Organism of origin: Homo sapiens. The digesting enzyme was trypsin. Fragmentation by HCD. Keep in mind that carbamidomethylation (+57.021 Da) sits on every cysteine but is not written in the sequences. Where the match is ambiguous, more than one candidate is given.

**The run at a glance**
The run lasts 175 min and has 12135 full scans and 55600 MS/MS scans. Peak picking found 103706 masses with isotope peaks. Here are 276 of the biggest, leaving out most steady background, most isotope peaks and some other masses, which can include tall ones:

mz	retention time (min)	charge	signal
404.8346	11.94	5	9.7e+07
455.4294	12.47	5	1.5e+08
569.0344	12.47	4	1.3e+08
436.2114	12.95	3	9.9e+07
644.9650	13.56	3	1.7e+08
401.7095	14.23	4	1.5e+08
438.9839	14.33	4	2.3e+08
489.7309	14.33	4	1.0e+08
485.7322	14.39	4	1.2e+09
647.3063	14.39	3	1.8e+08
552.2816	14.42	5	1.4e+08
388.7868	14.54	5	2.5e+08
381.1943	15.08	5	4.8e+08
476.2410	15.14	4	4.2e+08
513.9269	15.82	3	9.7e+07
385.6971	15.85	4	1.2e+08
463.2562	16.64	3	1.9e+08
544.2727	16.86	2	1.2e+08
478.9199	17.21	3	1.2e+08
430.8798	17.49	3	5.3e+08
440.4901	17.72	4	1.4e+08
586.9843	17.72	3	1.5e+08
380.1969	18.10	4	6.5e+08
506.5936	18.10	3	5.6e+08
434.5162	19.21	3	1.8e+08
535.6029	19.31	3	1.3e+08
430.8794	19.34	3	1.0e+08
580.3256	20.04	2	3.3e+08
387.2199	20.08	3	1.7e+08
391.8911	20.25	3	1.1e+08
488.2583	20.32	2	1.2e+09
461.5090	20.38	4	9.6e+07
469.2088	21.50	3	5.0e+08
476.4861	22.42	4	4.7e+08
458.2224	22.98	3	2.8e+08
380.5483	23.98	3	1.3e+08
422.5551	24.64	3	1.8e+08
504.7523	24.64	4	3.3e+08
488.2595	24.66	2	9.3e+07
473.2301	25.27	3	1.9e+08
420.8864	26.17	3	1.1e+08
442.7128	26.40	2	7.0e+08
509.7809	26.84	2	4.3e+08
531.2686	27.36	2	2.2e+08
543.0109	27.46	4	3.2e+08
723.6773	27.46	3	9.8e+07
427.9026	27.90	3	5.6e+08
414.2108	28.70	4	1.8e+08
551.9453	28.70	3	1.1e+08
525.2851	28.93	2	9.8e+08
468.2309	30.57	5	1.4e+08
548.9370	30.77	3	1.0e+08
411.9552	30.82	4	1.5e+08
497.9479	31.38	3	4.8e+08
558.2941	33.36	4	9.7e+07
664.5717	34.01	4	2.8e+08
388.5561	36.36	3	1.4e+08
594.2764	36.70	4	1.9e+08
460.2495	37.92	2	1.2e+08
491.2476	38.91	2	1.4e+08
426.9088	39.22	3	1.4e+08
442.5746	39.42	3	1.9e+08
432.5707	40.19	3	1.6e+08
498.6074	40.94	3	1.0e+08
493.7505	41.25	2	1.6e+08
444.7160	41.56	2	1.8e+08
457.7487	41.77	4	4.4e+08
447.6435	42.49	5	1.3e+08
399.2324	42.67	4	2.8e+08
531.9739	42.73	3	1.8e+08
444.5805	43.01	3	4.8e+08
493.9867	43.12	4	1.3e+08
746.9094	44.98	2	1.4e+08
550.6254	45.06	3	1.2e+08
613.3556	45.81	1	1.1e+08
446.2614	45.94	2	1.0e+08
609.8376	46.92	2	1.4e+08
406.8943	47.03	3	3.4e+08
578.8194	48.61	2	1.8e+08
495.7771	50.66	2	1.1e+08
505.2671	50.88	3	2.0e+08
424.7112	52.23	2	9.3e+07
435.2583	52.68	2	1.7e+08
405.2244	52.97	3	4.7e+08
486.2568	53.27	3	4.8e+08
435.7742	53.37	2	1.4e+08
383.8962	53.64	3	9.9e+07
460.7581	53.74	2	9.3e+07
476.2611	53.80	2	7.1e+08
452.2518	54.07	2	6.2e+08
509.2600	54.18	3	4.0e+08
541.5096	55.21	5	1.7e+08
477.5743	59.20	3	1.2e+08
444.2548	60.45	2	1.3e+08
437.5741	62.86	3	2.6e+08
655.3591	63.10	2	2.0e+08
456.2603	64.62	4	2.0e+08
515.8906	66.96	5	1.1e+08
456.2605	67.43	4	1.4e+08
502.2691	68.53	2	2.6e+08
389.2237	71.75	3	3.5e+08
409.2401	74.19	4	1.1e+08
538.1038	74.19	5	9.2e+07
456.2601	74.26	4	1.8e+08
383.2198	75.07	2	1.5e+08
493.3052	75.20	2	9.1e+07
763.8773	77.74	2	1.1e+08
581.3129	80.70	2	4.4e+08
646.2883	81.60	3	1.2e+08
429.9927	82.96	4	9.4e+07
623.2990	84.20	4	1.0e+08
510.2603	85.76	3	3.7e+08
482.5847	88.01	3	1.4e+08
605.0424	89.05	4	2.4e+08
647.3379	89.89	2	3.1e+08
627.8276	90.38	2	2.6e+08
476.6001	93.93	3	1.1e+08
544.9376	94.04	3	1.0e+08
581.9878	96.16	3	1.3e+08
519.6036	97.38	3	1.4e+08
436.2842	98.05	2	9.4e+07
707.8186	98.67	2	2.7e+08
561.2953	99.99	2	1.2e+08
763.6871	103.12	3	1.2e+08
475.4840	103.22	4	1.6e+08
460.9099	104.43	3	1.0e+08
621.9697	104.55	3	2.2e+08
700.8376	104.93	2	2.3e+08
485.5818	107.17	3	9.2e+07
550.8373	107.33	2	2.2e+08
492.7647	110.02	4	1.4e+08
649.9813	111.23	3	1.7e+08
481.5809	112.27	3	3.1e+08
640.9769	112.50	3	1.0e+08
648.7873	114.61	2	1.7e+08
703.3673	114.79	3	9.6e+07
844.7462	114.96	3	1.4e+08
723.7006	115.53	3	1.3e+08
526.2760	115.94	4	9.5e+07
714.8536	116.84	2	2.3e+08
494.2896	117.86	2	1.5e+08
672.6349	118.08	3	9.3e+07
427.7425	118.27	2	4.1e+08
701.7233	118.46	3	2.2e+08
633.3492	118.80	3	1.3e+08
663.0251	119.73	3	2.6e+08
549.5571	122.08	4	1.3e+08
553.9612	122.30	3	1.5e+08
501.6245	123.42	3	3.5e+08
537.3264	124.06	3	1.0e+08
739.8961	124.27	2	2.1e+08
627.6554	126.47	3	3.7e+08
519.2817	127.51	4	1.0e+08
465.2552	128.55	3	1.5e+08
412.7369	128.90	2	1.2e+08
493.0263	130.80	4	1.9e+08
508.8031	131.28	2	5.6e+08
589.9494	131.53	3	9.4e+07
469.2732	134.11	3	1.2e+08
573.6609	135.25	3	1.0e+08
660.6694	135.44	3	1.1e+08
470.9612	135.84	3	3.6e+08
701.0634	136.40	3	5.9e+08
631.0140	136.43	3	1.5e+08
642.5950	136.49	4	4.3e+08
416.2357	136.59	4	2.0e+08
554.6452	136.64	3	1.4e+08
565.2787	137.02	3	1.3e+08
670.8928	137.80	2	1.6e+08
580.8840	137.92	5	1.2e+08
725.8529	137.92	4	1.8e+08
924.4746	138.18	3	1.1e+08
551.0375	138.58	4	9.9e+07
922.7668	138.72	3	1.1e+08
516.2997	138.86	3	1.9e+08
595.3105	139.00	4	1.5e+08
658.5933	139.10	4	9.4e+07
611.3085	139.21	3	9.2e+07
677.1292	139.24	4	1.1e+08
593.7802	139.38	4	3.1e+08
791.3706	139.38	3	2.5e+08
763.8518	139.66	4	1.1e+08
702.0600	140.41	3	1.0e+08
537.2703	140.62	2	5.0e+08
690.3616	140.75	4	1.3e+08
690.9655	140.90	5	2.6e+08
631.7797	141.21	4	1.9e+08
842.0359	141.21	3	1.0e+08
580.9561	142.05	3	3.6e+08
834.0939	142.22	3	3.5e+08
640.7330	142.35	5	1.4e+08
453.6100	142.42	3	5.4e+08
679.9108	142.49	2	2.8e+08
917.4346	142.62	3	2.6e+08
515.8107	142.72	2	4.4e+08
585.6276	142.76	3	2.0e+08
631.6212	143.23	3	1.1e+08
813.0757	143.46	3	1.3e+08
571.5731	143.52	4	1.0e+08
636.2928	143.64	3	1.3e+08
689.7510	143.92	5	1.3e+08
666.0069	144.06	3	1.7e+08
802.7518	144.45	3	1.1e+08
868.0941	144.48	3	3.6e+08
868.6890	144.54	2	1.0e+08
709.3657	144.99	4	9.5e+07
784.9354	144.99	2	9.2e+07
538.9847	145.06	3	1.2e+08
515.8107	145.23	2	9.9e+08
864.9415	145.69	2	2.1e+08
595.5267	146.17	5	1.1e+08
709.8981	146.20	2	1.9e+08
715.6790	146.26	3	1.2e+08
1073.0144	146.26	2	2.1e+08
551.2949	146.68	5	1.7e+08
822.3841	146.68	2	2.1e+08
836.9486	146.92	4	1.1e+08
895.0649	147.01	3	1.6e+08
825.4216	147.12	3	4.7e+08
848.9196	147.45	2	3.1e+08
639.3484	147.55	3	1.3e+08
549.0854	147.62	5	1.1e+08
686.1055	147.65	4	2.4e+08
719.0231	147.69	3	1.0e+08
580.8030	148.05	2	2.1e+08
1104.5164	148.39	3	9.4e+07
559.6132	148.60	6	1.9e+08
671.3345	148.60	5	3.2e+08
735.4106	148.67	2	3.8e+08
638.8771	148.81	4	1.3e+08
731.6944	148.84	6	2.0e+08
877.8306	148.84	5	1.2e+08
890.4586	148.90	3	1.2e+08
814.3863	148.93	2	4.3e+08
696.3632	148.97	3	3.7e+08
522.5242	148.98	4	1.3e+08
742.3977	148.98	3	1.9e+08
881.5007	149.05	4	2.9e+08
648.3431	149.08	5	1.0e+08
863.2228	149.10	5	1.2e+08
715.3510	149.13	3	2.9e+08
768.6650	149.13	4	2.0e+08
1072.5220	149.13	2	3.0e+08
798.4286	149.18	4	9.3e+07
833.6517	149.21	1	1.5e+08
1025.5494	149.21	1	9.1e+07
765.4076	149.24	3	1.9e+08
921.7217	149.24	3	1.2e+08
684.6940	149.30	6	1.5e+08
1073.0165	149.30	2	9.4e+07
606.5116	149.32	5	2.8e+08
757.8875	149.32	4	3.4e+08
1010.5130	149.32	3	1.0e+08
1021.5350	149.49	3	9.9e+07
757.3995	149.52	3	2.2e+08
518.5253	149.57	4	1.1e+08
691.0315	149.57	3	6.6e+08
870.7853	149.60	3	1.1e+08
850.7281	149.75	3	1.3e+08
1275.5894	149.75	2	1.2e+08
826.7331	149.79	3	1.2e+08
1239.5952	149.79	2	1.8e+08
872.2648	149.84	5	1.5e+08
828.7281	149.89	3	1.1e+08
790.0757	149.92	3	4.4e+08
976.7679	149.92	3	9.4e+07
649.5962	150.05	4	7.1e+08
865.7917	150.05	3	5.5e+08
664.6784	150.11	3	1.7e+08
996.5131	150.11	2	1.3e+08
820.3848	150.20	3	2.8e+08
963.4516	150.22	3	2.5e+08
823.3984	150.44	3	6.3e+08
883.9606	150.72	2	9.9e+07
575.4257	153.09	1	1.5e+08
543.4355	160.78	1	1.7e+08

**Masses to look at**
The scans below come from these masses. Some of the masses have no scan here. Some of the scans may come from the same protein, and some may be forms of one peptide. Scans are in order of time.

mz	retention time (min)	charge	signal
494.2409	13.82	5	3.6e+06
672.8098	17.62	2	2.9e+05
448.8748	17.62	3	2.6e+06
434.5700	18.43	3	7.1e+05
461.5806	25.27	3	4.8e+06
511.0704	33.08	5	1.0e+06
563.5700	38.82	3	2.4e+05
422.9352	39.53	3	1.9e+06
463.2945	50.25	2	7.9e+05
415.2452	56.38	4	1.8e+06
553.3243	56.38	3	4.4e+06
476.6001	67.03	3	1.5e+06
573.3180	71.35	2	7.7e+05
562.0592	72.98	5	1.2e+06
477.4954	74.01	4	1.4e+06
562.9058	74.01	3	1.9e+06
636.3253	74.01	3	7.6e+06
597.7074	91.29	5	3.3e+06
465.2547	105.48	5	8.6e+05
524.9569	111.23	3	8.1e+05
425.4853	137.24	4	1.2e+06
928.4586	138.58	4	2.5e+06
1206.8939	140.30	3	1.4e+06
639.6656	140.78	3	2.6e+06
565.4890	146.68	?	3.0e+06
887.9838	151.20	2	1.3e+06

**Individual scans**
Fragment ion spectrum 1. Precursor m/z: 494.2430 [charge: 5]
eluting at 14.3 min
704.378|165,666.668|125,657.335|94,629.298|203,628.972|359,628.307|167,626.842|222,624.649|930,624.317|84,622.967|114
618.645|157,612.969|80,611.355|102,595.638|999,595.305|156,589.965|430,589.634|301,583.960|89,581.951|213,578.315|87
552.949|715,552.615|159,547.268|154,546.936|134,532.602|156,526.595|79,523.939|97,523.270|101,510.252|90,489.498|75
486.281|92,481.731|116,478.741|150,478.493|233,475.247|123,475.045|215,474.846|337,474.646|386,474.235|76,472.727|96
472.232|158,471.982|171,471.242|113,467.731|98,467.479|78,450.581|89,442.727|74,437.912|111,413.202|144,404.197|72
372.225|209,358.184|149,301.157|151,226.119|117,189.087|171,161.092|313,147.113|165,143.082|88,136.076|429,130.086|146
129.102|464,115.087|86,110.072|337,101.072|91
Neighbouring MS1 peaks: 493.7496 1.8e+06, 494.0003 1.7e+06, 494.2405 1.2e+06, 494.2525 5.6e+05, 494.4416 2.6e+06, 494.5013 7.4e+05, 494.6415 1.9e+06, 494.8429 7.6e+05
Interpretation: no peptide assigned

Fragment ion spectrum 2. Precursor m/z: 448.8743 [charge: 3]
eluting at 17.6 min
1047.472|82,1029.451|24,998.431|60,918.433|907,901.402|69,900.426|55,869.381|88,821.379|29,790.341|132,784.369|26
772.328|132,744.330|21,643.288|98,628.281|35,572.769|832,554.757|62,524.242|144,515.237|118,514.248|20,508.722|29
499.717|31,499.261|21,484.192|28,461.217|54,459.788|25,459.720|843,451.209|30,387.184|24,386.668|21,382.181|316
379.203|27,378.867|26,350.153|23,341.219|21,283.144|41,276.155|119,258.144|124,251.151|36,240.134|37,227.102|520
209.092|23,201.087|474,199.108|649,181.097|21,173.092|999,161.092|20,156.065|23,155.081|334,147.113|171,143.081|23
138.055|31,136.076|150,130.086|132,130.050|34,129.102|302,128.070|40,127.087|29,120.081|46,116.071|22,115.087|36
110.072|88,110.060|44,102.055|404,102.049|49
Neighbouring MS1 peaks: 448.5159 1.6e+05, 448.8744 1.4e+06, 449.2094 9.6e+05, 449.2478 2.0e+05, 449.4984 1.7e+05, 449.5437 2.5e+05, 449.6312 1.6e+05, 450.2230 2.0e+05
Interpretation: AEPEPMREEEK
ID confidence: very high
Protein: SURP and G-patch domain-containing protein 2 (SUGP2, Q8IX01)
Annotation:
a2: 173.092
y7: 918.433
y7(2+): 459.720
y9(2+): 572.769
internal EP-CO: 199.108
internal EP: 227.102
b2: 201.087
immonium E: 102.055
y9(3+): 382.181
y1-H2O: 129.102
y1: 147.113
y1-NH3: 130.086
internal PMREEE: 772.328
y2-H2O: 258.144
y2: 276.155
y8-H2O(2+): 515.237
internal PMREE: 643.288
y8: 1047.472
y7-NH3: 901.402
y7-H2O: 900.426
y10-H2O(2+): 628.281
y7-NH3(2+): 451.209
y6: 821.379
y3-H2O: 387.184
internal EP-H2O: 209.092

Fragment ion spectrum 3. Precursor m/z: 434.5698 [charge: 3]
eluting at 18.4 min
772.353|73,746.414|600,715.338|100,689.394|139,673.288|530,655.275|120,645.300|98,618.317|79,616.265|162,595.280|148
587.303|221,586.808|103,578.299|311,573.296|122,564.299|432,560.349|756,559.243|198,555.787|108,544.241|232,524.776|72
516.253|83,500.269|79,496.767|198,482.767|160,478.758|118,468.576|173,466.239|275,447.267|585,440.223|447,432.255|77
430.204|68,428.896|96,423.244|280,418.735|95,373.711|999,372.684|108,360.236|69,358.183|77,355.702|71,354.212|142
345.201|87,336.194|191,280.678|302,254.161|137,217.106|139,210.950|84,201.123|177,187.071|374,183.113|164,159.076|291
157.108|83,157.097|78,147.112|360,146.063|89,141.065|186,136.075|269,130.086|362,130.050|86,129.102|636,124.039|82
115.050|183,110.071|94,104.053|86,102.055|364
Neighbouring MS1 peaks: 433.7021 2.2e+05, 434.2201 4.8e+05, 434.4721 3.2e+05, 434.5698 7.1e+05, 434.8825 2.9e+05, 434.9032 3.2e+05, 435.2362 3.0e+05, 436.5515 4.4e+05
Interpretation: RPPDEQRLYK
ID confidence: very high
Protein: Elongin-B (ELOB, Q15370)
Annotation:
y1-H2O: 129.102
b7(2+): 440.223
y9-H2O(2+): 564.299
immonium E: 102.055
y1-NH3: 130.086
y1: 147.112
b9(2+): 578.299
b4: 466.239
immonium Y: 136.075
b8(2+): 496.767
b5: 595.280
y5(2+): 354.212
b2: 254.161
y9(2+): 573.296
parent-NH3(3+): 428.896
y6(2+): 418.735
y8-NH3(2+): 516.253
y8(2+): 524.776

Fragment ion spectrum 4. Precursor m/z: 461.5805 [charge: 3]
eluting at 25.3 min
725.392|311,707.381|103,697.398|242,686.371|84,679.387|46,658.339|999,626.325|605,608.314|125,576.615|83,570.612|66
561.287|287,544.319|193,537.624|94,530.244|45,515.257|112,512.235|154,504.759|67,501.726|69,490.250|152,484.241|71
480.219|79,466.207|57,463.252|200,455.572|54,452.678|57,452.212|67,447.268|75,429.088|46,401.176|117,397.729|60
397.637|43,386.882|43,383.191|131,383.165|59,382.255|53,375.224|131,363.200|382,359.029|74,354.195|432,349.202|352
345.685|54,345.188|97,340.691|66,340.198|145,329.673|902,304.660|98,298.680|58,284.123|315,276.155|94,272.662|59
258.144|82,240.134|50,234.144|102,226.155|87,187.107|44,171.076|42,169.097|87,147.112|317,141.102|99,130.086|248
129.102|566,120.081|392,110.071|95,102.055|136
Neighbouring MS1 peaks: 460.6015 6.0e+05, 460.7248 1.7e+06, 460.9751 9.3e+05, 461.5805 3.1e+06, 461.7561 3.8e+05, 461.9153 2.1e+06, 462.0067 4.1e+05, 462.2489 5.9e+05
Interpretation: EDRPKVPADVEK
ID confidence: very high
Protein: Sorting nexin-30 (SNX30, Q5VWJ9)
Annotation:
y6: 658.339
y6(2+): 329.673
b5: 626.325
y1-H2O: 129.102
b6-H2O(2+): 354.195
b6(2+): 363.200
y1: 147.112
internal PAD: 284.123
b6: 725.392
y5: 561.287
y1-NH3: 130.086
a6: 697.398
internal PADVE: 512.235
y4: 490.250
a1: 102.055
y3: 375.224
internal VPAD: 383.191
b5-H2O: 608.314
b3: 401.176
b6-H2O: 707.381
internal PA-CO: 141.102
b5-H2O(2+): 304.660
y2: 276.155
internal PK: 226.155
internal PA: 169.097
y2-H2O: 258.144
b4-H2O: 480.219
b9(2+): 504.759
b3-H2O: 383.165
parent-H2O(3+): 455.572
internal RPK: 382.255

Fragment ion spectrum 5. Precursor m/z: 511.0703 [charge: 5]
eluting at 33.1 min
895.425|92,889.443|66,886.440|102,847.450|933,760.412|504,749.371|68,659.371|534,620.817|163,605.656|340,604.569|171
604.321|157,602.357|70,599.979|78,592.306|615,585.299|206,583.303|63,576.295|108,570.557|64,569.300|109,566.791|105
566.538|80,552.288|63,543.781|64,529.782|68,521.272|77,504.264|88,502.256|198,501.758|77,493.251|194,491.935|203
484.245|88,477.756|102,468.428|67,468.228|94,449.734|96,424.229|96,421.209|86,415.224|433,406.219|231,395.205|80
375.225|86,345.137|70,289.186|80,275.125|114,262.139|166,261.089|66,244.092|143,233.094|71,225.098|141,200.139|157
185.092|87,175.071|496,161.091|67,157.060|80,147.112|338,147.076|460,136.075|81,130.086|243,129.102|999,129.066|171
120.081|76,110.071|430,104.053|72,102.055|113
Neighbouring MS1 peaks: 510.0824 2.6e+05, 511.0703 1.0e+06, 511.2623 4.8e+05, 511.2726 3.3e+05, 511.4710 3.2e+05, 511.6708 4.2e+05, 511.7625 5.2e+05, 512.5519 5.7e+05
Interpretation: HHGRQAPGLSQAKPSLPDRNDAAK
ID confidence: very high
Protein: SURP and G-patch domain-containing protein 2 (SUGP2, Q8IX01)
Annotation:
y1-H2O: 129.102
y16-NH3(2+): 847.450
y11(2+): 592.306
immonium H: 110.071
y1: 147.112
y1-NH3: 130.086
b11(2+): 585.299
b7(3+): 262.139
b12(2+): 620.817
y2-H2O: 200.139
b2: 275.125
b11-H2O(2+): 576.295
b9(2+): 477.756
y8: 886.440
y14(3+): 504.264
b8(2+): 421.209
y11(3+): 395.205
y3: 289.186
b10(2+): 521.272
y10(2+): 543.781
y11-H2O(2+): 583.303

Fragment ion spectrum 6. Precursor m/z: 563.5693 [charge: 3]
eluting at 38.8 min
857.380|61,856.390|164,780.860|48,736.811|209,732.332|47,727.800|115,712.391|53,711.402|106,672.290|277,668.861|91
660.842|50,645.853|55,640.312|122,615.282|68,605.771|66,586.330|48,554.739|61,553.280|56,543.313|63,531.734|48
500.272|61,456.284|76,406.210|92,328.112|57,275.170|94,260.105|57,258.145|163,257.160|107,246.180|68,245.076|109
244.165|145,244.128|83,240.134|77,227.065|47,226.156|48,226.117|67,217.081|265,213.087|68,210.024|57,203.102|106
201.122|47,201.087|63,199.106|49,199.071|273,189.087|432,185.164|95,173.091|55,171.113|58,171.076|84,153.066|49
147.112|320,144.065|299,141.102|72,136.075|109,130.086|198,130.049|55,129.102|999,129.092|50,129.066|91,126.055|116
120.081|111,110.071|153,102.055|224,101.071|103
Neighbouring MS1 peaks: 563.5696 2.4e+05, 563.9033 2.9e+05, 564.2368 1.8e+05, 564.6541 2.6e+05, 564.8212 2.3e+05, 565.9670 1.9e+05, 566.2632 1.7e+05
Interpretation: DTEDEDKSESFMQK
ID confidence: very high
Protein: Hsp90 co-chaperone Cdc37-like 1 (CDC37L1, Q7L3B6)
Annotation:
y1-H2O: 129.102
a2: 189.087
y1: 147.112
y11(2+): 672.290
b2-H2O: 199.071
b2: 217.081
immonium E: 102.055
y12(2+): 736.811
y1-NH3: 130.086
y7: 856.390
y2-NH3: 258.145
y5: 640.312
y12-H2O(2+): 727.800
immonium F: 120.081
y2-H2O: 257.160
immonium Q: 101.071
y2: 275.170
y3: 406.210
y10-H2O(2+): 605.771
b3-H2O: 328.112
y4: 553.280

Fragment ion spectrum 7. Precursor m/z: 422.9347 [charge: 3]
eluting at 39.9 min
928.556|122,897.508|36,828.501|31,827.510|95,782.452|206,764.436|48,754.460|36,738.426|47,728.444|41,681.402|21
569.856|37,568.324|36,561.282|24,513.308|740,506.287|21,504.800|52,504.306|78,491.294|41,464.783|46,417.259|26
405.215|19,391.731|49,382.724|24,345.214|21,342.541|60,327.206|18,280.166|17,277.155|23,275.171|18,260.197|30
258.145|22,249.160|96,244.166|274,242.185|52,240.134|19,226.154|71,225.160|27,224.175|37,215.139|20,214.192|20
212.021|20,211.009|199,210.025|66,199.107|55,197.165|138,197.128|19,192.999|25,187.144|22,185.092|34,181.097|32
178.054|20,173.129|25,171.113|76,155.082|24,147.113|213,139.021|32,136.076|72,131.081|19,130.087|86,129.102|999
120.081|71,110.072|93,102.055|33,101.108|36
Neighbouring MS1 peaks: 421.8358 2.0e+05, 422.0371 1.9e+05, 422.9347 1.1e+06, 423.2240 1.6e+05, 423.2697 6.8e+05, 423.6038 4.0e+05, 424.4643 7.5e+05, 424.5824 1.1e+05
Interpretation: KIPTVNRITPK
ID confidence: very high
Protein: SURP and G-patch domain-containing protein 2 (SUGP2, Q8IX01)
Annotation:
y1-H2O: 129.102
y9(2+): 513.308
y2: 244.166
y1: 147.113
y8: 928.556
y7: 827.510
y1-NH3: 130.087
y9-H2O(2+): 504.306
y2-H2O: 226.154
y9(3+): 342.541
y9-NH3(2+): 504.800
b2: 242.185
y8(2+): 464.783
y6: 728.444
y10(2+): 569.856
b2-H2O: 224.175
internal PTVNR: 568.324
a1: 101.108
b2-NH3: 225.160
parent-NH3(3+): 417.259
internal PTVNRI: 681.402
y3: 345.214
a2: 214.192
b6(2+): 327.206

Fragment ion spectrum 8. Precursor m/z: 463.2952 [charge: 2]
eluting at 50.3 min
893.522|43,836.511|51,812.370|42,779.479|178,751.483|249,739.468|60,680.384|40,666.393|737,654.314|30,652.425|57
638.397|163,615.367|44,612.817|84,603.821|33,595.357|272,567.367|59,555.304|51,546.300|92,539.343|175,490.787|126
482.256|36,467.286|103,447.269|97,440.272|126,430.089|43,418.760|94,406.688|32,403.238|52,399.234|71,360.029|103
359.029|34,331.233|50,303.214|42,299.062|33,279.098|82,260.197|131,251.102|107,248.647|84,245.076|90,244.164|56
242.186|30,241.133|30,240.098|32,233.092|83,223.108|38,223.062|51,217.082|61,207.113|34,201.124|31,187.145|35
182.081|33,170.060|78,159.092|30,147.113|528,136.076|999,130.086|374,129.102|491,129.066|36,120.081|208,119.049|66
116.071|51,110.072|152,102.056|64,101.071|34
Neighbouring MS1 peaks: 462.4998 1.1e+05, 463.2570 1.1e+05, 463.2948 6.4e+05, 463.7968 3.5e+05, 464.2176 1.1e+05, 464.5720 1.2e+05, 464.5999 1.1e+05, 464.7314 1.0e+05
Interpretation: RELPVAIK
ID confidence: moderate
Alternatives: REIPVAIK - very low
Protein: Ephrin type-A receptor 5 (EPHA5, P54756) (or a close relative)
Annotation (top candidate):
b6: 666.393
y1: 147.113
y1-H2O: 129.102
y1-NH3: 130.086
b5: 595.357
a7: 751.483
b7: 779.479
a6: 638.397
y2: 260.197
b4(2+): 248.647
b3: 399.234
immonium E: 102.056
y3: 331.233
y2-H2O: 242.186

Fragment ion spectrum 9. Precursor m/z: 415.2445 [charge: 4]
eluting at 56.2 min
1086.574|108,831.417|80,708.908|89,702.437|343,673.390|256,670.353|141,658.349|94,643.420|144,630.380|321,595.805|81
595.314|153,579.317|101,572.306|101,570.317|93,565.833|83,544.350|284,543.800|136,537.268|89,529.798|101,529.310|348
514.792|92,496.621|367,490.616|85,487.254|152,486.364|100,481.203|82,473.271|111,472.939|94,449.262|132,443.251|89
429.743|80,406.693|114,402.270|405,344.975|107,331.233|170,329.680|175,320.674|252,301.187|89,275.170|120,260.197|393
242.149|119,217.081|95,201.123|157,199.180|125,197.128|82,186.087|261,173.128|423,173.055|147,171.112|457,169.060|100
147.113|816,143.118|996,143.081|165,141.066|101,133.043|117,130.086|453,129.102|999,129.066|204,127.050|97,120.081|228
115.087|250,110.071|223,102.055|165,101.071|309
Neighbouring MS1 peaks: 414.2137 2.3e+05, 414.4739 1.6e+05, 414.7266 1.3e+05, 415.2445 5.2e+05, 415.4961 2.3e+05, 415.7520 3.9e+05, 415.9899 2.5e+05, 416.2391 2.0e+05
Interpretation: AVAASKERSGVSLAALK
ID confidence: very high
Protein: Histone H1.4 (H1-4, P10412) (or a close relative)
Annotation:
y1-H2O: 129.102
a2: 143.118
y1: 147.113
b2: 171.112
y1-NH3: 130.086
y4: 402.270
y2: 260.197
y15(3+): 496.621
y13(2+): 673.390
y3: 331.233
immonium E: 102.055
y13(3+): 449.262
b3: 242.149
y14(3+) iso1: 473.271
b12(2+): 572.306
y14(3+): 472.939
y14(2+): 708.908
b14(3+): 443.251
y11(2+): 565.833

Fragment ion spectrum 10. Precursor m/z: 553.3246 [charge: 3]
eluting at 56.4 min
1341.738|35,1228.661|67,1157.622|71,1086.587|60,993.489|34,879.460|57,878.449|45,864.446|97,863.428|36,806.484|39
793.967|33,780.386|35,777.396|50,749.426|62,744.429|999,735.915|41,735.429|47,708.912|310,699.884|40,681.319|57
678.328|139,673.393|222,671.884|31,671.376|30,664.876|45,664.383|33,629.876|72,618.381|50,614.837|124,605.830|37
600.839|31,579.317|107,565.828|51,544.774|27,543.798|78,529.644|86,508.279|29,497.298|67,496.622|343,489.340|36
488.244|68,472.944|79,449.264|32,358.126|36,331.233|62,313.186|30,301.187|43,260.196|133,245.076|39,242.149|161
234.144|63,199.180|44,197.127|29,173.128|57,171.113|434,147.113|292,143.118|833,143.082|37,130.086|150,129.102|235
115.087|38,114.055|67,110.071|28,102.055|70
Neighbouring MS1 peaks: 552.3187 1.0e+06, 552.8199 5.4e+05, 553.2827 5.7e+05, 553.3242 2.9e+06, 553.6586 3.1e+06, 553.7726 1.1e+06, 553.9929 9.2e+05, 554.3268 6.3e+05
Same neutral mass as scan 9, in a different charge state and at about the same time. Recurring here: that scan's y1, y2, y3, y11(2+), y13(2+), y14(2+), y14(3+) and y15(3+).
Interpretation: AVAASKERSGVSLAALK
ID confidence: very high
Protein: Histone H1.4 (H1-4, P10412) (or a close relative)
Annotation:
y15(2+): 744.429
a2: 143.118
b2: 171.113
y15(3+): 496.622
y14(2+): 708.912
y1: 147.113
y1-H2O: 129.102
y13(2+): 673.393
b3: 242.149
y1-NH3: 130.086
y2: 260.196
y16(3+): 529.644
y14(3+): 472.944
y12(2+): 629.876
immonium E: 102.055
y3: 331.233
y11(2+): 565.828
y15-H2O(2+): 735.429
y13-NH3(2+): 664.876
y15-NH3(2+): 735.915
b15(2+): 699.884
internal AA-CO: 115.087
internal AA: 143.082
y16(2+): 793.967
b4: 313.186
Probable co-eluting peptide: LEHETAVTVSEEVSK [z=3] - y2 234.144, y6 678.328, b6 681.319, y7 777.396, b7 780.386, y8 878.449

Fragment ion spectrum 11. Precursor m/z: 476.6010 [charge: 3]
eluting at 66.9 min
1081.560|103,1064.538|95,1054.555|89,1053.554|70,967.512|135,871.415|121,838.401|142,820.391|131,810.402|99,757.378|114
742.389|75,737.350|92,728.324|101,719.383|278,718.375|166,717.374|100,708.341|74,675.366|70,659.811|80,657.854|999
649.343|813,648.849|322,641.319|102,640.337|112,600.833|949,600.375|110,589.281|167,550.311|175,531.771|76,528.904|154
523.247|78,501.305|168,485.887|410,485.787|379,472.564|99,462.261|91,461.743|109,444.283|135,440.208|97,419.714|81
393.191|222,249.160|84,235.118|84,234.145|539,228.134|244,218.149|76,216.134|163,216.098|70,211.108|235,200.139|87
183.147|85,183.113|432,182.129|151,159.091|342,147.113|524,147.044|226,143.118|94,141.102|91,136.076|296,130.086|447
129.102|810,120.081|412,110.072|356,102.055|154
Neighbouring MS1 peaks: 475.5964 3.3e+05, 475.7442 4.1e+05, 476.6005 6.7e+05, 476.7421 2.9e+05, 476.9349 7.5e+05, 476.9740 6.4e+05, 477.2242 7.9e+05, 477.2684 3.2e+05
Interpretation: LNTEVRDVGPLSK
ID confidence: very high
Protein: Ephrin type-A receptor 5 (EPHA5, P54756)
Annotation:
y12(2+): 657.854
y11(2+): 600.833
y12-NH3(2+): 649.343
y1-H2O: 129.102
y2: 234.145
y1: 147.113
y1-NH3: 130.086
y9(2+): 485.787
y12-H2O(2+): 648.849
b2: 228.134
b2-NH3: 211.108
y10(2+): 550.311
y5: 501.305
y2-H2O: 216.134
immonium E: 102.055
y4: 444.283
y6: 600.375
b10: 1081.560
b7-H2O: 810.402
b4-H2O: 440.208
b10-NH3: 1064.538
a2: 200.139
internal NT: 216.098

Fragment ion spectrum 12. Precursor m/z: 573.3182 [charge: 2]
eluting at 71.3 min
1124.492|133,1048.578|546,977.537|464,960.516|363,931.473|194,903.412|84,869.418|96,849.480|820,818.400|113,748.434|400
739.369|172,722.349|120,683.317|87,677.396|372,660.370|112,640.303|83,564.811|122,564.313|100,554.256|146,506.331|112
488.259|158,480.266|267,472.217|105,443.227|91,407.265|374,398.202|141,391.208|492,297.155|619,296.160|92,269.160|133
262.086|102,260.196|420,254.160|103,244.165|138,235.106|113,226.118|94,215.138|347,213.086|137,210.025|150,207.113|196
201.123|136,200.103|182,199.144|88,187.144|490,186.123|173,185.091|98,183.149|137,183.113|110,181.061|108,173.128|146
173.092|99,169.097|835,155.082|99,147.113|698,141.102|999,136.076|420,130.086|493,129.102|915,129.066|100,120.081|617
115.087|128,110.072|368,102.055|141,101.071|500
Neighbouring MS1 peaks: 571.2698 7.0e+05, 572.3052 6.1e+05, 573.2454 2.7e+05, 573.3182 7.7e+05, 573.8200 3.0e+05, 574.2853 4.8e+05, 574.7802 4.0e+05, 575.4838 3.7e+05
Interpretation: PAQTAGNVFLK
ID confidence: very high
Protein: Ubiquitin-fold modifier 1 (UFM1, P61960)
Annotation:
a2: 141.102
y1-H2O: 129.102
b2: 169.097
y8: 849.480
y1: 147.113
b3: 297.155
immonium F: 120.081
y10: 1048.578
immonium Q: 101.071
y1-NH3: 130.086
y9: 977.537
y2: 260.196
y7: 748.434
y3: 407.265
y6: 677.396
y9-NH3: 960.516
y9-H2O(2+): 480.266
internal AQ: 200.103
b8: 739.369
b4: 398.202
a3: 269.160
parent-NH3(2+): 564.811
b8-NH3: 722.349
y6-NH3: 660.370
y4: 506.331
internal AG: 129.066
parent-H2O(2+): 564.313
internal TA-H2O: 155.082
internal TA: 173.092
b9-NH3: 869.418
b7: 640.303

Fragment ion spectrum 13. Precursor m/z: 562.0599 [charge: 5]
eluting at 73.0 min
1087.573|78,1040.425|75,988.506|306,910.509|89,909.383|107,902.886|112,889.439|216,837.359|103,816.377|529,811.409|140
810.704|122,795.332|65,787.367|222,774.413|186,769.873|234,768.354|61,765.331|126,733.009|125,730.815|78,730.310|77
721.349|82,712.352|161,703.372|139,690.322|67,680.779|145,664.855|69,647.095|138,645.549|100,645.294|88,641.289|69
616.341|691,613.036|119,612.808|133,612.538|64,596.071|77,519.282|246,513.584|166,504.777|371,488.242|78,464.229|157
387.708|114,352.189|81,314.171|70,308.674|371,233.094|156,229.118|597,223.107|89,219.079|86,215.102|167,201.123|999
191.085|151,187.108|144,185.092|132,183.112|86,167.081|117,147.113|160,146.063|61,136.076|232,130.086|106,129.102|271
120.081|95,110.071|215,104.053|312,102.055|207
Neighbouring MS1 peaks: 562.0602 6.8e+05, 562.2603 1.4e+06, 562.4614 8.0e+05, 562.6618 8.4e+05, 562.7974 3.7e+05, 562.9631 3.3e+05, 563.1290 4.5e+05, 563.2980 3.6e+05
Interpretation: VEMSYQRMENPGCHVVDASPSREK
ID confidence: very high
Protein: UMP-CMP kinase 2, mitochondrial (CMPK2, Q5EBM0)
Annotation:
a2: 201.123
y5: 616.341
b2: 229.118
y21(3+): 816.377
y5(2+): 308.674
immonium M: 104.053
y9: 988.506
y1-H2O: 129.102
y14(2+): 769.873
immonium Y: 136.076
y20(3+): 787.367
y8: 889.439
immonium H: 110.071
immonium E: 102.055
y7: 774.413
internal VD: 215.102
y14(3+): 513.584
y1: 147.113
internal MS-CO: 191.085
internal VD-CO: 187.108
y6: 703.372
internal SP: 185.092
y19(3+): 733.009
internal SP-H2O: 167.081
y7(2+): 387.708
y1-NH3: 130.086
internal MS: 219.079
y13(2+): 721.349
y6(2+): 352.189
y10: 1087.573
internal VVD: 314.171
y18(3+): 690.322

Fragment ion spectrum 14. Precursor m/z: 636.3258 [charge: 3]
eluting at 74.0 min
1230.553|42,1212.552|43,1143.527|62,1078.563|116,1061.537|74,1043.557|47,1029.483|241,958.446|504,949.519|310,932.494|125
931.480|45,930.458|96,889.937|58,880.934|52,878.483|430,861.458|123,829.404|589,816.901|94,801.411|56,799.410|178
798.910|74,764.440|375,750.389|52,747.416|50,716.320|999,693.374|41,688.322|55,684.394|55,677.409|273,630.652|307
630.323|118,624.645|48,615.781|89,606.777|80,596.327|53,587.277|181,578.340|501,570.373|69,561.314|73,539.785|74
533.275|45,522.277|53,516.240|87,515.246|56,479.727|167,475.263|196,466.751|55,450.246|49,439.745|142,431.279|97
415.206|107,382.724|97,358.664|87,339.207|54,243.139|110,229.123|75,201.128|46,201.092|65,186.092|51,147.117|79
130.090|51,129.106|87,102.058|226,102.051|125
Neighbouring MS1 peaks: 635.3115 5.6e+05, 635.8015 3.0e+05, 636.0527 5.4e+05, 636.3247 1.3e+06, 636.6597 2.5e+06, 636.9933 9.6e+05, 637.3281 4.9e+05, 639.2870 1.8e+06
Interpretation: TREEAELEANSVFRQK
ID confidence: very high
Protein: UMP-CMP kinase 2, mitochondrial (CMPK2, Q5EBM0)
Annotation:
b6: 716.320
b7: 829.404
b8: 958.446
y4: 578.340
y7: 878.483
y6: 764.440
y8: 949.519
parent-NH3(3+): 630.652
y5: 677.409
b9: 1029.483
y8(2+): 475.263
b5: 587.277
b8(2+): 479.727
y7(2+): 439.745
y8-NH3: 932.494
y7-NH3: 861.458
parent-H2O(3+): 630.323
y9: 1078.563
b7(2+): 415.206
y6(2+): 382.724
b14(2+): 816.901
b11(2+): 615.781
b6(2+): 358.664
b4: 516.240
b11-H2O(2+): 606.777
y9(2+): 539.785
y9-NH3: 1061.537
y4-NH3: 561.314
b10: 1143.527
a7: 801.411
b9(2+): 515.246
y8-NH3(2+): 466.751
a6: 688.322
y5(2+): 339.207
y10(2+): 596.327
b15(2+): 880.934
y6-NH3: 747.416
b11-H2O: 1212.552
b11: 1230.553

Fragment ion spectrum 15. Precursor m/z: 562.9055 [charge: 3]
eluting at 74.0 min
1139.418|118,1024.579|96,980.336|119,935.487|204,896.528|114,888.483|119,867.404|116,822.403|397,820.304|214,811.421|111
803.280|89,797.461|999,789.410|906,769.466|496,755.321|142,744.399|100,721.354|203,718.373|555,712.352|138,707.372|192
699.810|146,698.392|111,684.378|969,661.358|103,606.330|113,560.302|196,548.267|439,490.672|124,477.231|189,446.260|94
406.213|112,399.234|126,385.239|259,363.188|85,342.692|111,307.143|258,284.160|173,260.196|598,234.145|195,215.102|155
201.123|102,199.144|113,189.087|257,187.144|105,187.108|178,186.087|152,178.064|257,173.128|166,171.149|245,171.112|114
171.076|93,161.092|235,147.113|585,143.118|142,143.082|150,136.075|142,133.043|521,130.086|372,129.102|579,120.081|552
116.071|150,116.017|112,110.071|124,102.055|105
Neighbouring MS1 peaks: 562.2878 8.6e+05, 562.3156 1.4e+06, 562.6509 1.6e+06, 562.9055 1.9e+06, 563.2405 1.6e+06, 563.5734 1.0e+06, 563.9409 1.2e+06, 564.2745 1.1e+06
Interpretation: CQDRMECFNADLK
ID confidence: very high
Protein: Sorting nexin-30 (SNX30, Q5VWJ9)
Annotation:
y2: 260.196
y1: 147.113
y1-H2O: 129.102
immonium F: 120.081
a1: 133.043
y1-NH3: 130.086
b6: 820.304
y5: 560.302
y6: 707.372
y11(2+): 699.810
y12-NH3(2+): 755.321
b7(2+): 490.672
b7: 980.336
y7: 867.404
immonium E: 102.055
y4: 446.260
b6-NH3: 803.280

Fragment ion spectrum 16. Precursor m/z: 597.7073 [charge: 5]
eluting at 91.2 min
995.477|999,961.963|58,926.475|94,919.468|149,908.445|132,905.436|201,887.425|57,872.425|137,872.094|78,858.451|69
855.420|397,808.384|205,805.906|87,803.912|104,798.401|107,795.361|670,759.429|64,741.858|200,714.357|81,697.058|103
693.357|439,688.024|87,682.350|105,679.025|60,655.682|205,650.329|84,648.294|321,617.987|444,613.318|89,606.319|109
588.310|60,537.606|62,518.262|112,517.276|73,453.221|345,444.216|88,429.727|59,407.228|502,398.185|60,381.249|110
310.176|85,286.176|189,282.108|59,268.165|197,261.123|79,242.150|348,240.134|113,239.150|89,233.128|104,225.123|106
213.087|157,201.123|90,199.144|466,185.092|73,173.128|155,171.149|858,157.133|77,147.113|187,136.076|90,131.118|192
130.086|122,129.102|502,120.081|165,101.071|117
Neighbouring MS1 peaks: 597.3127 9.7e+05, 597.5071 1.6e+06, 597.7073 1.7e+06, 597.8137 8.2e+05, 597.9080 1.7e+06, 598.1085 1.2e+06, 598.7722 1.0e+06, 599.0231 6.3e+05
Interpretation: LQKPNAAIRDCDRAIEINPDSAQPYK as its M+1 isotope
ID confidence: high
Protein: Hsc70-interacting protein (ST13, P50502) (or a close relative)
Annotation:
y1-H2O: 129.102
y3: 407.228
b16(3+): 617.987
y6: 693.357
b2: 242.150
y8(2+): 453.221
b17(3+): 655.682
y7: 808.384
y8: 905.436
y1: 147.113
y23(3+) iso1: 872.425
y1-NH3: 130.086
immonium Q: 101.071
y4-NH3: 518.262
y5: 606.319
b2-NH3: 225.123
b16(2+): 926.475
immonium Y: 136.076
y8-H2O(2+): 444.216
y2: 310.176
y13-H2O(2+): 714.357
y23(3+): 872.094
y4-H2O: 517.276
y8-H2O: 887.425

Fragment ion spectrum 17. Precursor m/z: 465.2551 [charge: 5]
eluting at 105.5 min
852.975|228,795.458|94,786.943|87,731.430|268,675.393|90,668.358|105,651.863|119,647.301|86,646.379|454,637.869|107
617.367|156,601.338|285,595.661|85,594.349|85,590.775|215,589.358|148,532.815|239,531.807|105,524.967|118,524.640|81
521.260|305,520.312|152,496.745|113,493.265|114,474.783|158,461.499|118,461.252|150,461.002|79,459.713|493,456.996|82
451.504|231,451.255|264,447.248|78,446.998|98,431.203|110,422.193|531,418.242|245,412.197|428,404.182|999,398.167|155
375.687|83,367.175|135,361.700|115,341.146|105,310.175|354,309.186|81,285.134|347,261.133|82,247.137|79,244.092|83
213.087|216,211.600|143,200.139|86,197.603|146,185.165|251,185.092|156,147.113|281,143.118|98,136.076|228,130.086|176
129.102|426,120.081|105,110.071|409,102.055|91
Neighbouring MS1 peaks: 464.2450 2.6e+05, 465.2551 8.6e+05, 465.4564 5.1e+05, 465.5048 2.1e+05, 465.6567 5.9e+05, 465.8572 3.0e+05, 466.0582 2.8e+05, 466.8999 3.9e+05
Interpretation: HFHVPDQGINIYRKPPIYK
ID confidence: very high
Protein: Actin-binding LIM protein 1 (ABLIM1, O14639)
Annotation:
b3-H2O: 404.182
b3: 422.193
b8(2+): 459.713
y10(2+): 646.379
y1-H2O: 129.102
immonium H: 110.071
y2: 310.175
b2: 285.134
b4: 521.260
y15(3+): 601.338
y1: 147.113
y12(2+): 731.430
y8(2+): 532.815
immonium Y: 136.076
y14(2+): 852.975
internal PD: 213.087
y1-NH3: 130.086
internal PD-CO: 185.092
y5: 617.367
internal PDQG: 398.167
y4: 520.312
y9(2+): 589.358
b3(2+): 211.600
b6(2+): 367.175
a4: 493.265
b7(2+): 431.203
y10-NH3(2+): 637.869
internal PDQ: 341.146
immonium F: 120.081
y13(2+): 795.458
y13-NH3(2+): 786.943
internal DQ: 244.092
b4(2+): 261.133
y5(2+): 309.186

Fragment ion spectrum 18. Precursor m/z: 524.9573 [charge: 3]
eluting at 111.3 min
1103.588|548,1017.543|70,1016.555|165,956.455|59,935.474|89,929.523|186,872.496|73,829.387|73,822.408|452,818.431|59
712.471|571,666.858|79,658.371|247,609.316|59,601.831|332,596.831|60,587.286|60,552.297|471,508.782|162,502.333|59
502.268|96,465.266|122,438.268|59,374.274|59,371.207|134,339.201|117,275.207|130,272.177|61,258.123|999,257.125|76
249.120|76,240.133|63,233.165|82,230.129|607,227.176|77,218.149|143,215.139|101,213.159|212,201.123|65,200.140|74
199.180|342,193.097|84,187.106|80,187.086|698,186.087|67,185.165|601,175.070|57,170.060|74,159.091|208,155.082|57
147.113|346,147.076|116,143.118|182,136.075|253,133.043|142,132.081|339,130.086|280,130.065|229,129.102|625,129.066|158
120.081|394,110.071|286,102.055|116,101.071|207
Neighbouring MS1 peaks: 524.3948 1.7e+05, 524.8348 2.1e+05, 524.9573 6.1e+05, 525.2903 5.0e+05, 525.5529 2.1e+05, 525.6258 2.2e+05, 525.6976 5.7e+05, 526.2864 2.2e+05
Interpretation: AWLVSSGCPLQVKK
ID confidence: very high
Protein: SURP and G-patch domain-containing protein 2 (SUGP2, Q8IX01)
Annotation:
b2: 258.123
y1-H2O: 129.102
a2: 230.129
internal LV-CO: 185.165
y6: 712.471
y10: 1103.588
y10(2+): 552.297
y1: 147.113
y11(2+): 601.831
y1-NH3: 130.086
y12(2+): 658.371
internal LV: 213.159
immonium W: 159.091
immonium Q: 101.071
y8: 929.523
y9: 1016.555
y9(2+): 508.782
immonium C(cam): 133.043
b3: 371.207
y2: 275.207
y8(2+): 465.266
internal PLQ: 339.201
internal SS-CO: 147.076
internal VS: 187.106
y7: 872.496
y3: 374.274
y4: 502.333
internal PLQV: 438.268
internal SS: 175.070

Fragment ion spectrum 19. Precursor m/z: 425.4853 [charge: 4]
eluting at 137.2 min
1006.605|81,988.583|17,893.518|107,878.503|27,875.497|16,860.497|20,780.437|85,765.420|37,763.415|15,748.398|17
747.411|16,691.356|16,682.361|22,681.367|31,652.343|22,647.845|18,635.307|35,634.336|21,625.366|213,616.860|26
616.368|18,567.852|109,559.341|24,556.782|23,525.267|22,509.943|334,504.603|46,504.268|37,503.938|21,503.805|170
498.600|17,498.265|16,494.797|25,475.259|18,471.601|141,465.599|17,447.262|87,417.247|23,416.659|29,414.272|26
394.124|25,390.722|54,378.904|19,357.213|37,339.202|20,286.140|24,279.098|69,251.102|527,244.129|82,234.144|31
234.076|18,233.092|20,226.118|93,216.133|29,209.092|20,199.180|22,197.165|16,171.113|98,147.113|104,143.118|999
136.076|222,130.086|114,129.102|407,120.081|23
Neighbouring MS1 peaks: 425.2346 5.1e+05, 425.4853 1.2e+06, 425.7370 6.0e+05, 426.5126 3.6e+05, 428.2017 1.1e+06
Interpretation: GIDYDKLIVRFGSSK as its M+1 isotope
ID confidence: very high
Protein: Tryptophan--tRNA ligase, cytoplasmic (WARS1, P23381)
Annotation:
a2: 143.118
internal DY-CO: 251.102
y1-H2O: 129.102
y13(3+): 509.943
immonium Y: 136.076
y11(2+): 625.366
y9(2+): 503.805
y12(3+): 471.601
y1-NH3: 130.086
y10(2+): 567.852
y8: 893.518
y1: 147.113
b2: 171.113
y8(2+): 447.262
y7: 780.437
internal DK: 244.129
y9: 1006.605
internal DY: 279.098
y7(2+): 390.722
internal DKL: 357.213
y2: 234.144
y6: 681.367
y2-H2O: 216.133
internal DYD: 394.124
y9-H2O(2+): 494.797
b3: 286.140
y10-NH3(2+): 559.341
immonium F: 120.081
y11(3+): 417.247
y5: 525.267
y10(3+): 378.904
y7-NH3: 763.415

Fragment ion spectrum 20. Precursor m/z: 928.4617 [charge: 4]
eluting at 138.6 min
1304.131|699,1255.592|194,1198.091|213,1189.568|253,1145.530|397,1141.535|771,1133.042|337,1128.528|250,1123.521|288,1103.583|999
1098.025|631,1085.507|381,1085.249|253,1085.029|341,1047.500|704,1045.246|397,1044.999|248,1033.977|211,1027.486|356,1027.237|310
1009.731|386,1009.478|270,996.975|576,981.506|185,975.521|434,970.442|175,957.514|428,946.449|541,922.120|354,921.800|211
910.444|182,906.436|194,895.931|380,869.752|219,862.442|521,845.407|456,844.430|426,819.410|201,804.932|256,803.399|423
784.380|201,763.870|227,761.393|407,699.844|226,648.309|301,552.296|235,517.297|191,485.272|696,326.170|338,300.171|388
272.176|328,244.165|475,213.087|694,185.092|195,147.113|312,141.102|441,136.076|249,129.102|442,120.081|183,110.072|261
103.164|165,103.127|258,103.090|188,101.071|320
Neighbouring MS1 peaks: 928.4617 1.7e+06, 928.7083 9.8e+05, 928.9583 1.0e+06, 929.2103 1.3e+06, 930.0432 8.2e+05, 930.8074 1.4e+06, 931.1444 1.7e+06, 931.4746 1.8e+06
Interpretation: ADNPHLLTIQPDLSTTTTTYQGSLCPRQDGPSPK as its M+1 isotope
ID confidence: very high
Protein: Netrin receptor UNC5A (UNC5A, Q6ZN44)
Annotation:
b10: 1103.583
y10: 1141.535
y19(2+): 1047.500
y24(2+): 1304.131
y5: 485.272
internal PD: 213.087
y20(2+): 1098.025
y18(2+): 996.975
y17(2+): 946.449
b8: 862.442
y2: 244.165
y15(2+): 845.407
y1-H2O: 129.102
b9: 975.521
b9-H2O: 957.514
b8-H2O: 844.430
b7: 761.393
y16(2+): 895.931
internal PDL: 326.170
immonium Q: 101.071
y1: 147.113
b6: 648.309
y10-H2O: 1123.521
immonium H: 110.072
y22-NH3(2+): 1189.568
immonium Y: 136.076
b10(2+): 552.296
y14(2+): 763.870
y13(2+): 699.844
y24(3+): 869.752
y22(2+): 1198.091
internal PS: 185.092
y23(2+): 1255.592
y9: 981.506
y33(4+): 910.444

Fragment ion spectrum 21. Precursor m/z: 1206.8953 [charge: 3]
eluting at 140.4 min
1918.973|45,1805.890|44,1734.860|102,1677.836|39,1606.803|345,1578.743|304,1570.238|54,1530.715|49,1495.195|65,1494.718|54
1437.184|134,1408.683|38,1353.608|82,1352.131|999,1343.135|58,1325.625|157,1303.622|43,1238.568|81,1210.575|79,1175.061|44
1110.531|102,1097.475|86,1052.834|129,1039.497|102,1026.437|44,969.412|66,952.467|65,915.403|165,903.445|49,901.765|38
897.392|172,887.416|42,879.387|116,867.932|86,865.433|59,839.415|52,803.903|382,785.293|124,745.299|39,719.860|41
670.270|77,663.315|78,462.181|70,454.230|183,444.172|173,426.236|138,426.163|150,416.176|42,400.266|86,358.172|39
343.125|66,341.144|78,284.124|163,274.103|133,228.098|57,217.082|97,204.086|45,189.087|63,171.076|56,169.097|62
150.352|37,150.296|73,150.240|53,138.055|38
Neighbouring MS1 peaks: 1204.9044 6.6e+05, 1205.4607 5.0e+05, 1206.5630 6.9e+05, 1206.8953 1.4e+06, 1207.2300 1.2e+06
Interpretation: SEGSTPADGLPGEAAEDDLAGAPALSQASSGTCFPRK as its M+1 isotope
ID confidence: very high
Protein: SURP and G-patch domain-containing protein 2 (SUGP2, Q8IX01)
Annotation:
y27(2+): 1352.131
y15(2+): 803.903
y15: 1606.803
y32(2+): 1578.743
internal PADGL: 454.230
b5-H2O: 444.172
b10-H2O: 897.392
b10: 915.403
internal PAD: 284.124
y12: 1325.625
y29(2+): 1437.184
b3: 274.103
y10: 1110.531
y9: 1039.497
y17: 1734.860
b2: 217.082
y17(2+): 867.932
y3: 400.266
y24(2+): 1210.575
internal PADG: 341.144
y12(2+): 663.315
b5: 462.181
b4-H2O: 343.125
y8: 952.467
a2: 189.087
internal PA: 169.097
y7: 865.433
y27-H2O(2+): 1343.135
y32-NH3(2+): 1570.238
y30(2+): 1494.718
y16(2+): 839.415
y18(2+): 903.445
y19: 1918.973
y23(2+): 1175.061
y18: 1805.890
y26(2+): 1303.622
y13(2+): 719.860
b8: 745.299
y16: 1677.836
y28(2+): 1408.683

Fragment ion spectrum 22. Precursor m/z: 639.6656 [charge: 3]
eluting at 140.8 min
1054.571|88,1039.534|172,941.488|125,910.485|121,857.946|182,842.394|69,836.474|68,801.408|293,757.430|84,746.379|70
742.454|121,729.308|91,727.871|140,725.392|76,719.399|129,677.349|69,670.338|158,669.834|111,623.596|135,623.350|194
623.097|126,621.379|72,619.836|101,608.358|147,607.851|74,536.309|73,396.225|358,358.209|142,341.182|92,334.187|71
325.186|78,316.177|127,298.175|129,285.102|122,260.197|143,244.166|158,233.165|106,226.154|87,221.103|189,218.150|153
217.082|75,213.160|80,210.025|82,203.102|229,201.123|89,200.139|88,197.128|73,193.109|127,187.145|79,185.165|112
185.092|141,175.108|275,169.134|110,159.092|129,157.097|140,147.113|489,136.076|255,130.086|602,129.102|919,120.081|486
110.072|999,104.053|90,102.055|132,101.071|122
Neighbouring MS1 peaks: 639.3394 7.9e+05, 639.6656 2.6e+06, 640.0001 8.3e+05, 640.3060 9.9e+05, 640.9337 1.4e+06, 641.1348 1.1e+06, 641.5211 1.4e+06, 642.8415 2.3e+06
Interpretation: TTIFTDAKESSTVFELK
ID confidence: very high
Protein: Elongin-B (ELOB, Q15370)
Annotation:
y1-H2O: 129.102
y1-NH3: 130.086
y1: 147.113
immonium F: 120.081
y14(2+): 801.408
a2: 175.108
b2: 203.102
y15(2+): 857.946
y9: 1039.534
y2: 260.197
b2-H2O: 185.092
y13(2+): 727.871
immonium E: 102.055
b3-H2O: 298.175
y6-NH3: 719.399
y8: 910.485
y11(2+): 619.836
y4: 536.309
y12(2+): 677.349

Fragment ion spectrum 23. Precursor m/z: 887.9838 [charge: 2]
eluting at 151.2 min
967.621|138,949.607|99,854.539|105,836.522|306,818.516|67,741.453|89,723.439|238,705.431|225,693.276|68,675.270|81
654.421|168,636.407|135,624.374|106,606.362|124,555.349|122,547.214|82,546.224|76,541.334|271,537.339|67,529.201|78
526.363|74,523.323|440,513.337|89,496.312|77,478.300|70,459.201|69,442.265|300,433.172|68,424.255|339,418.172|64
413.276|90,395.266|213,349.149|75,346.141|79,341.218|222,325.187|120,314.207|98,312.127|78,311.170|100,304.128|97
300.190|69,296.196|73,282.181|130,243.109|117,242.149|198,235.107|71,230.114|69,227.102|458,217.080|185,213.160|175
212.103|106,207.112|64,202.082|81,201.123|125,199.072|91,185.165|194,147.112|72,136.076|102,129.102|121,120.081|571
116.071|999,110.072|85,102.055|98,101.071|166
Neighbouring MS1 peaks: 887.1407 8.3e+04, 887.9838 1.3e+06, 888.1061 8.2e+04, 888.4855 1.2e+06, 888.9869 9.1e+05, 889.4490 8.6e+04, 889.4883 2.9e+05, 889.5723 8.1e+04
Interpretation: VLQTVLSLIQNSFSEP
ID confidence: very high
Protein: UMP-CMP kinase 2, mitochondrial (CMPK2, Q5EBM0)
Annotation:
y1: 116.071
immonium F: 120.081
y2-H2O: 227.102
b5-H2O: 523.323
b4-H2O: 424.255
b8-H2O: 836.522
b4: 442.265
b5: 541.334
b7-H2O: 723.439
b3: 341.218
internal LQ: 242.149
a2: 185.165
internal SE: 217.080
b2: 213.160
b6: 654.421
immonium Q: 101.071
b9: 967.621
b6-H2O: 636.407
internal VLS-H2O: 282.181
internal TV: 201.123
internal QN: 243.109
internal QT-H2O: 212.103
b8: 854.539
b9-H2O: 949.607
internal TVL: 314.207
immonium E: 102.055
internal SE-H2O: 199.072
internal VLSL: 413.276
b7: 741.453
a5: 513.337
internal NS: 202.082
internal NSF: 349.149
internal TVL-H2O: 296.196
internal SF: 235.107
internal QT: 230.114
internal VLS: 300.190
internal SF-CO: 207.112

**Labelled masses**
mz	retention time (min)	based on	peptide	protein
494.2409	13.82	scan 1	no label	-
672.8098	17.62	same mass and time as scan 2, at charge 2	AEPEPMREEEK	SUGP2
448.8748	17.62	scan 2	AEPEPMREEEK	SUGP2
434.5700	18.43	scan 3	RPPDEQRLYK	ELOB
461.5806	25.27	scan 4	EDRPKVPADVEK	SNX30
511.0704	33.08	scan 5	HHGRQAPGLSQAKPSLPDRNDAAK	SUGP2
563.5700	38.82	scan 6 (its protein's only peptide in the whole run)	DTEDEDKSESFMQK	CDC37L1 (rests on one peptide)
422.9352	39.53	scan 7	KIPTVNRITPK	SUGP2
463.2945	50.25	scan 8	RELPVAIK (I or L uncertain)	EPHA5 (or a close relative)
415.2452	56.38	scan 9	AVAASKERSGVSLAALK	H1-4 (or a close relative)
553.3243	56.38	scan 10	AVAASKERSGVSLAALK	H1-4 (or a close relative)
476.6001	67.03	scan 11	LNTEVRDVGPLSK	EPHA5
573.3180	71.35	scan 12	PAQTAGNVFLK	UFM1
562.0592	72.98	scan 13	VEMSYQRMENPGCHVVDASPSREK	CMPK2
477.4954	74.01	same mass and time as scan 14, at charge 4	TREEAELEANSVFRQK	CMPK2
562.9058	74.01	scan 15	CQDRMECFNADLK	SNX30
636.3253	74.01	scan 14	TREEAELEANSVFRQK	CMPK2
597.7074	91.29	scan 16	LQKPNAAIRDCDRAIEINPDSAQPYK as its M+1 isotope	ST13 (or a close relative)
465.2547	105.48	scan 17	HFHVPDQGINIYRKPPIYK	ABLIM1
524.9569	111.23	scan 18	AWLVSSGCPLQVKK	SUGP2
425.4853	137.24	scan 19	GIDYDKLIVRFGSSK as its M+1 isotope	WARS1
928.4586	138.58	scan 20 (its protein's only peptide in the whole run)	ADNPHLLTIQPDLSTTTTTYQGSLCPRQDGPSPK as its M+1 isotope	UNC5A (rests on one peptide)
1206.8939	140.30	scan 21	SEGSTPADGLPGEAAEDDLAGAPALSQASSGTCFPRK as its M+1 isotope	SUGP2
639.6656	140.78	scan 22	TTIFTDAKESSTVFELK	ELOB
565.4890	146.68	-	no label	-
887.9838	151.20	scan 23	VLQTVLSLIQNSFSEP	CMPK2

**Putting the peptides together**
- Scans 2, 5, 7, 18 and 21: 5 peptides of SURP and G-patch domain-containing protein 2 (SUGP2, Q8IX01). These scans cover residues 254-264, 533-557, 712-735 and 915-951 of its 1082 residues.
- Scans 3 and 22: 2 peptides of Elongin-B (ELOB, Q15370). These scans cover residues 12-28 and 37-46 of its 118 residues.
- Scans 4 and 15: 2 peptides of Sorting nexin-30 (SNX30, Q5VWJ9). These scans cover residues 363-387 of its 437 residues.
- Scans 8 and 11: 2 peptides of Ephrin type-A receptor 5 (EPHA5, P54756). These scans cover residues 195-207 and 700-707 of its 1037 residues. 1 of the peptides could also come from a close relative.
- Scans 13, 14 and 23: 3 peptides of UMP-CMP kinase 2, mitochondrial (CMPK2, Q5EBM0). These scans cover residues 394-449 of its 449 residues.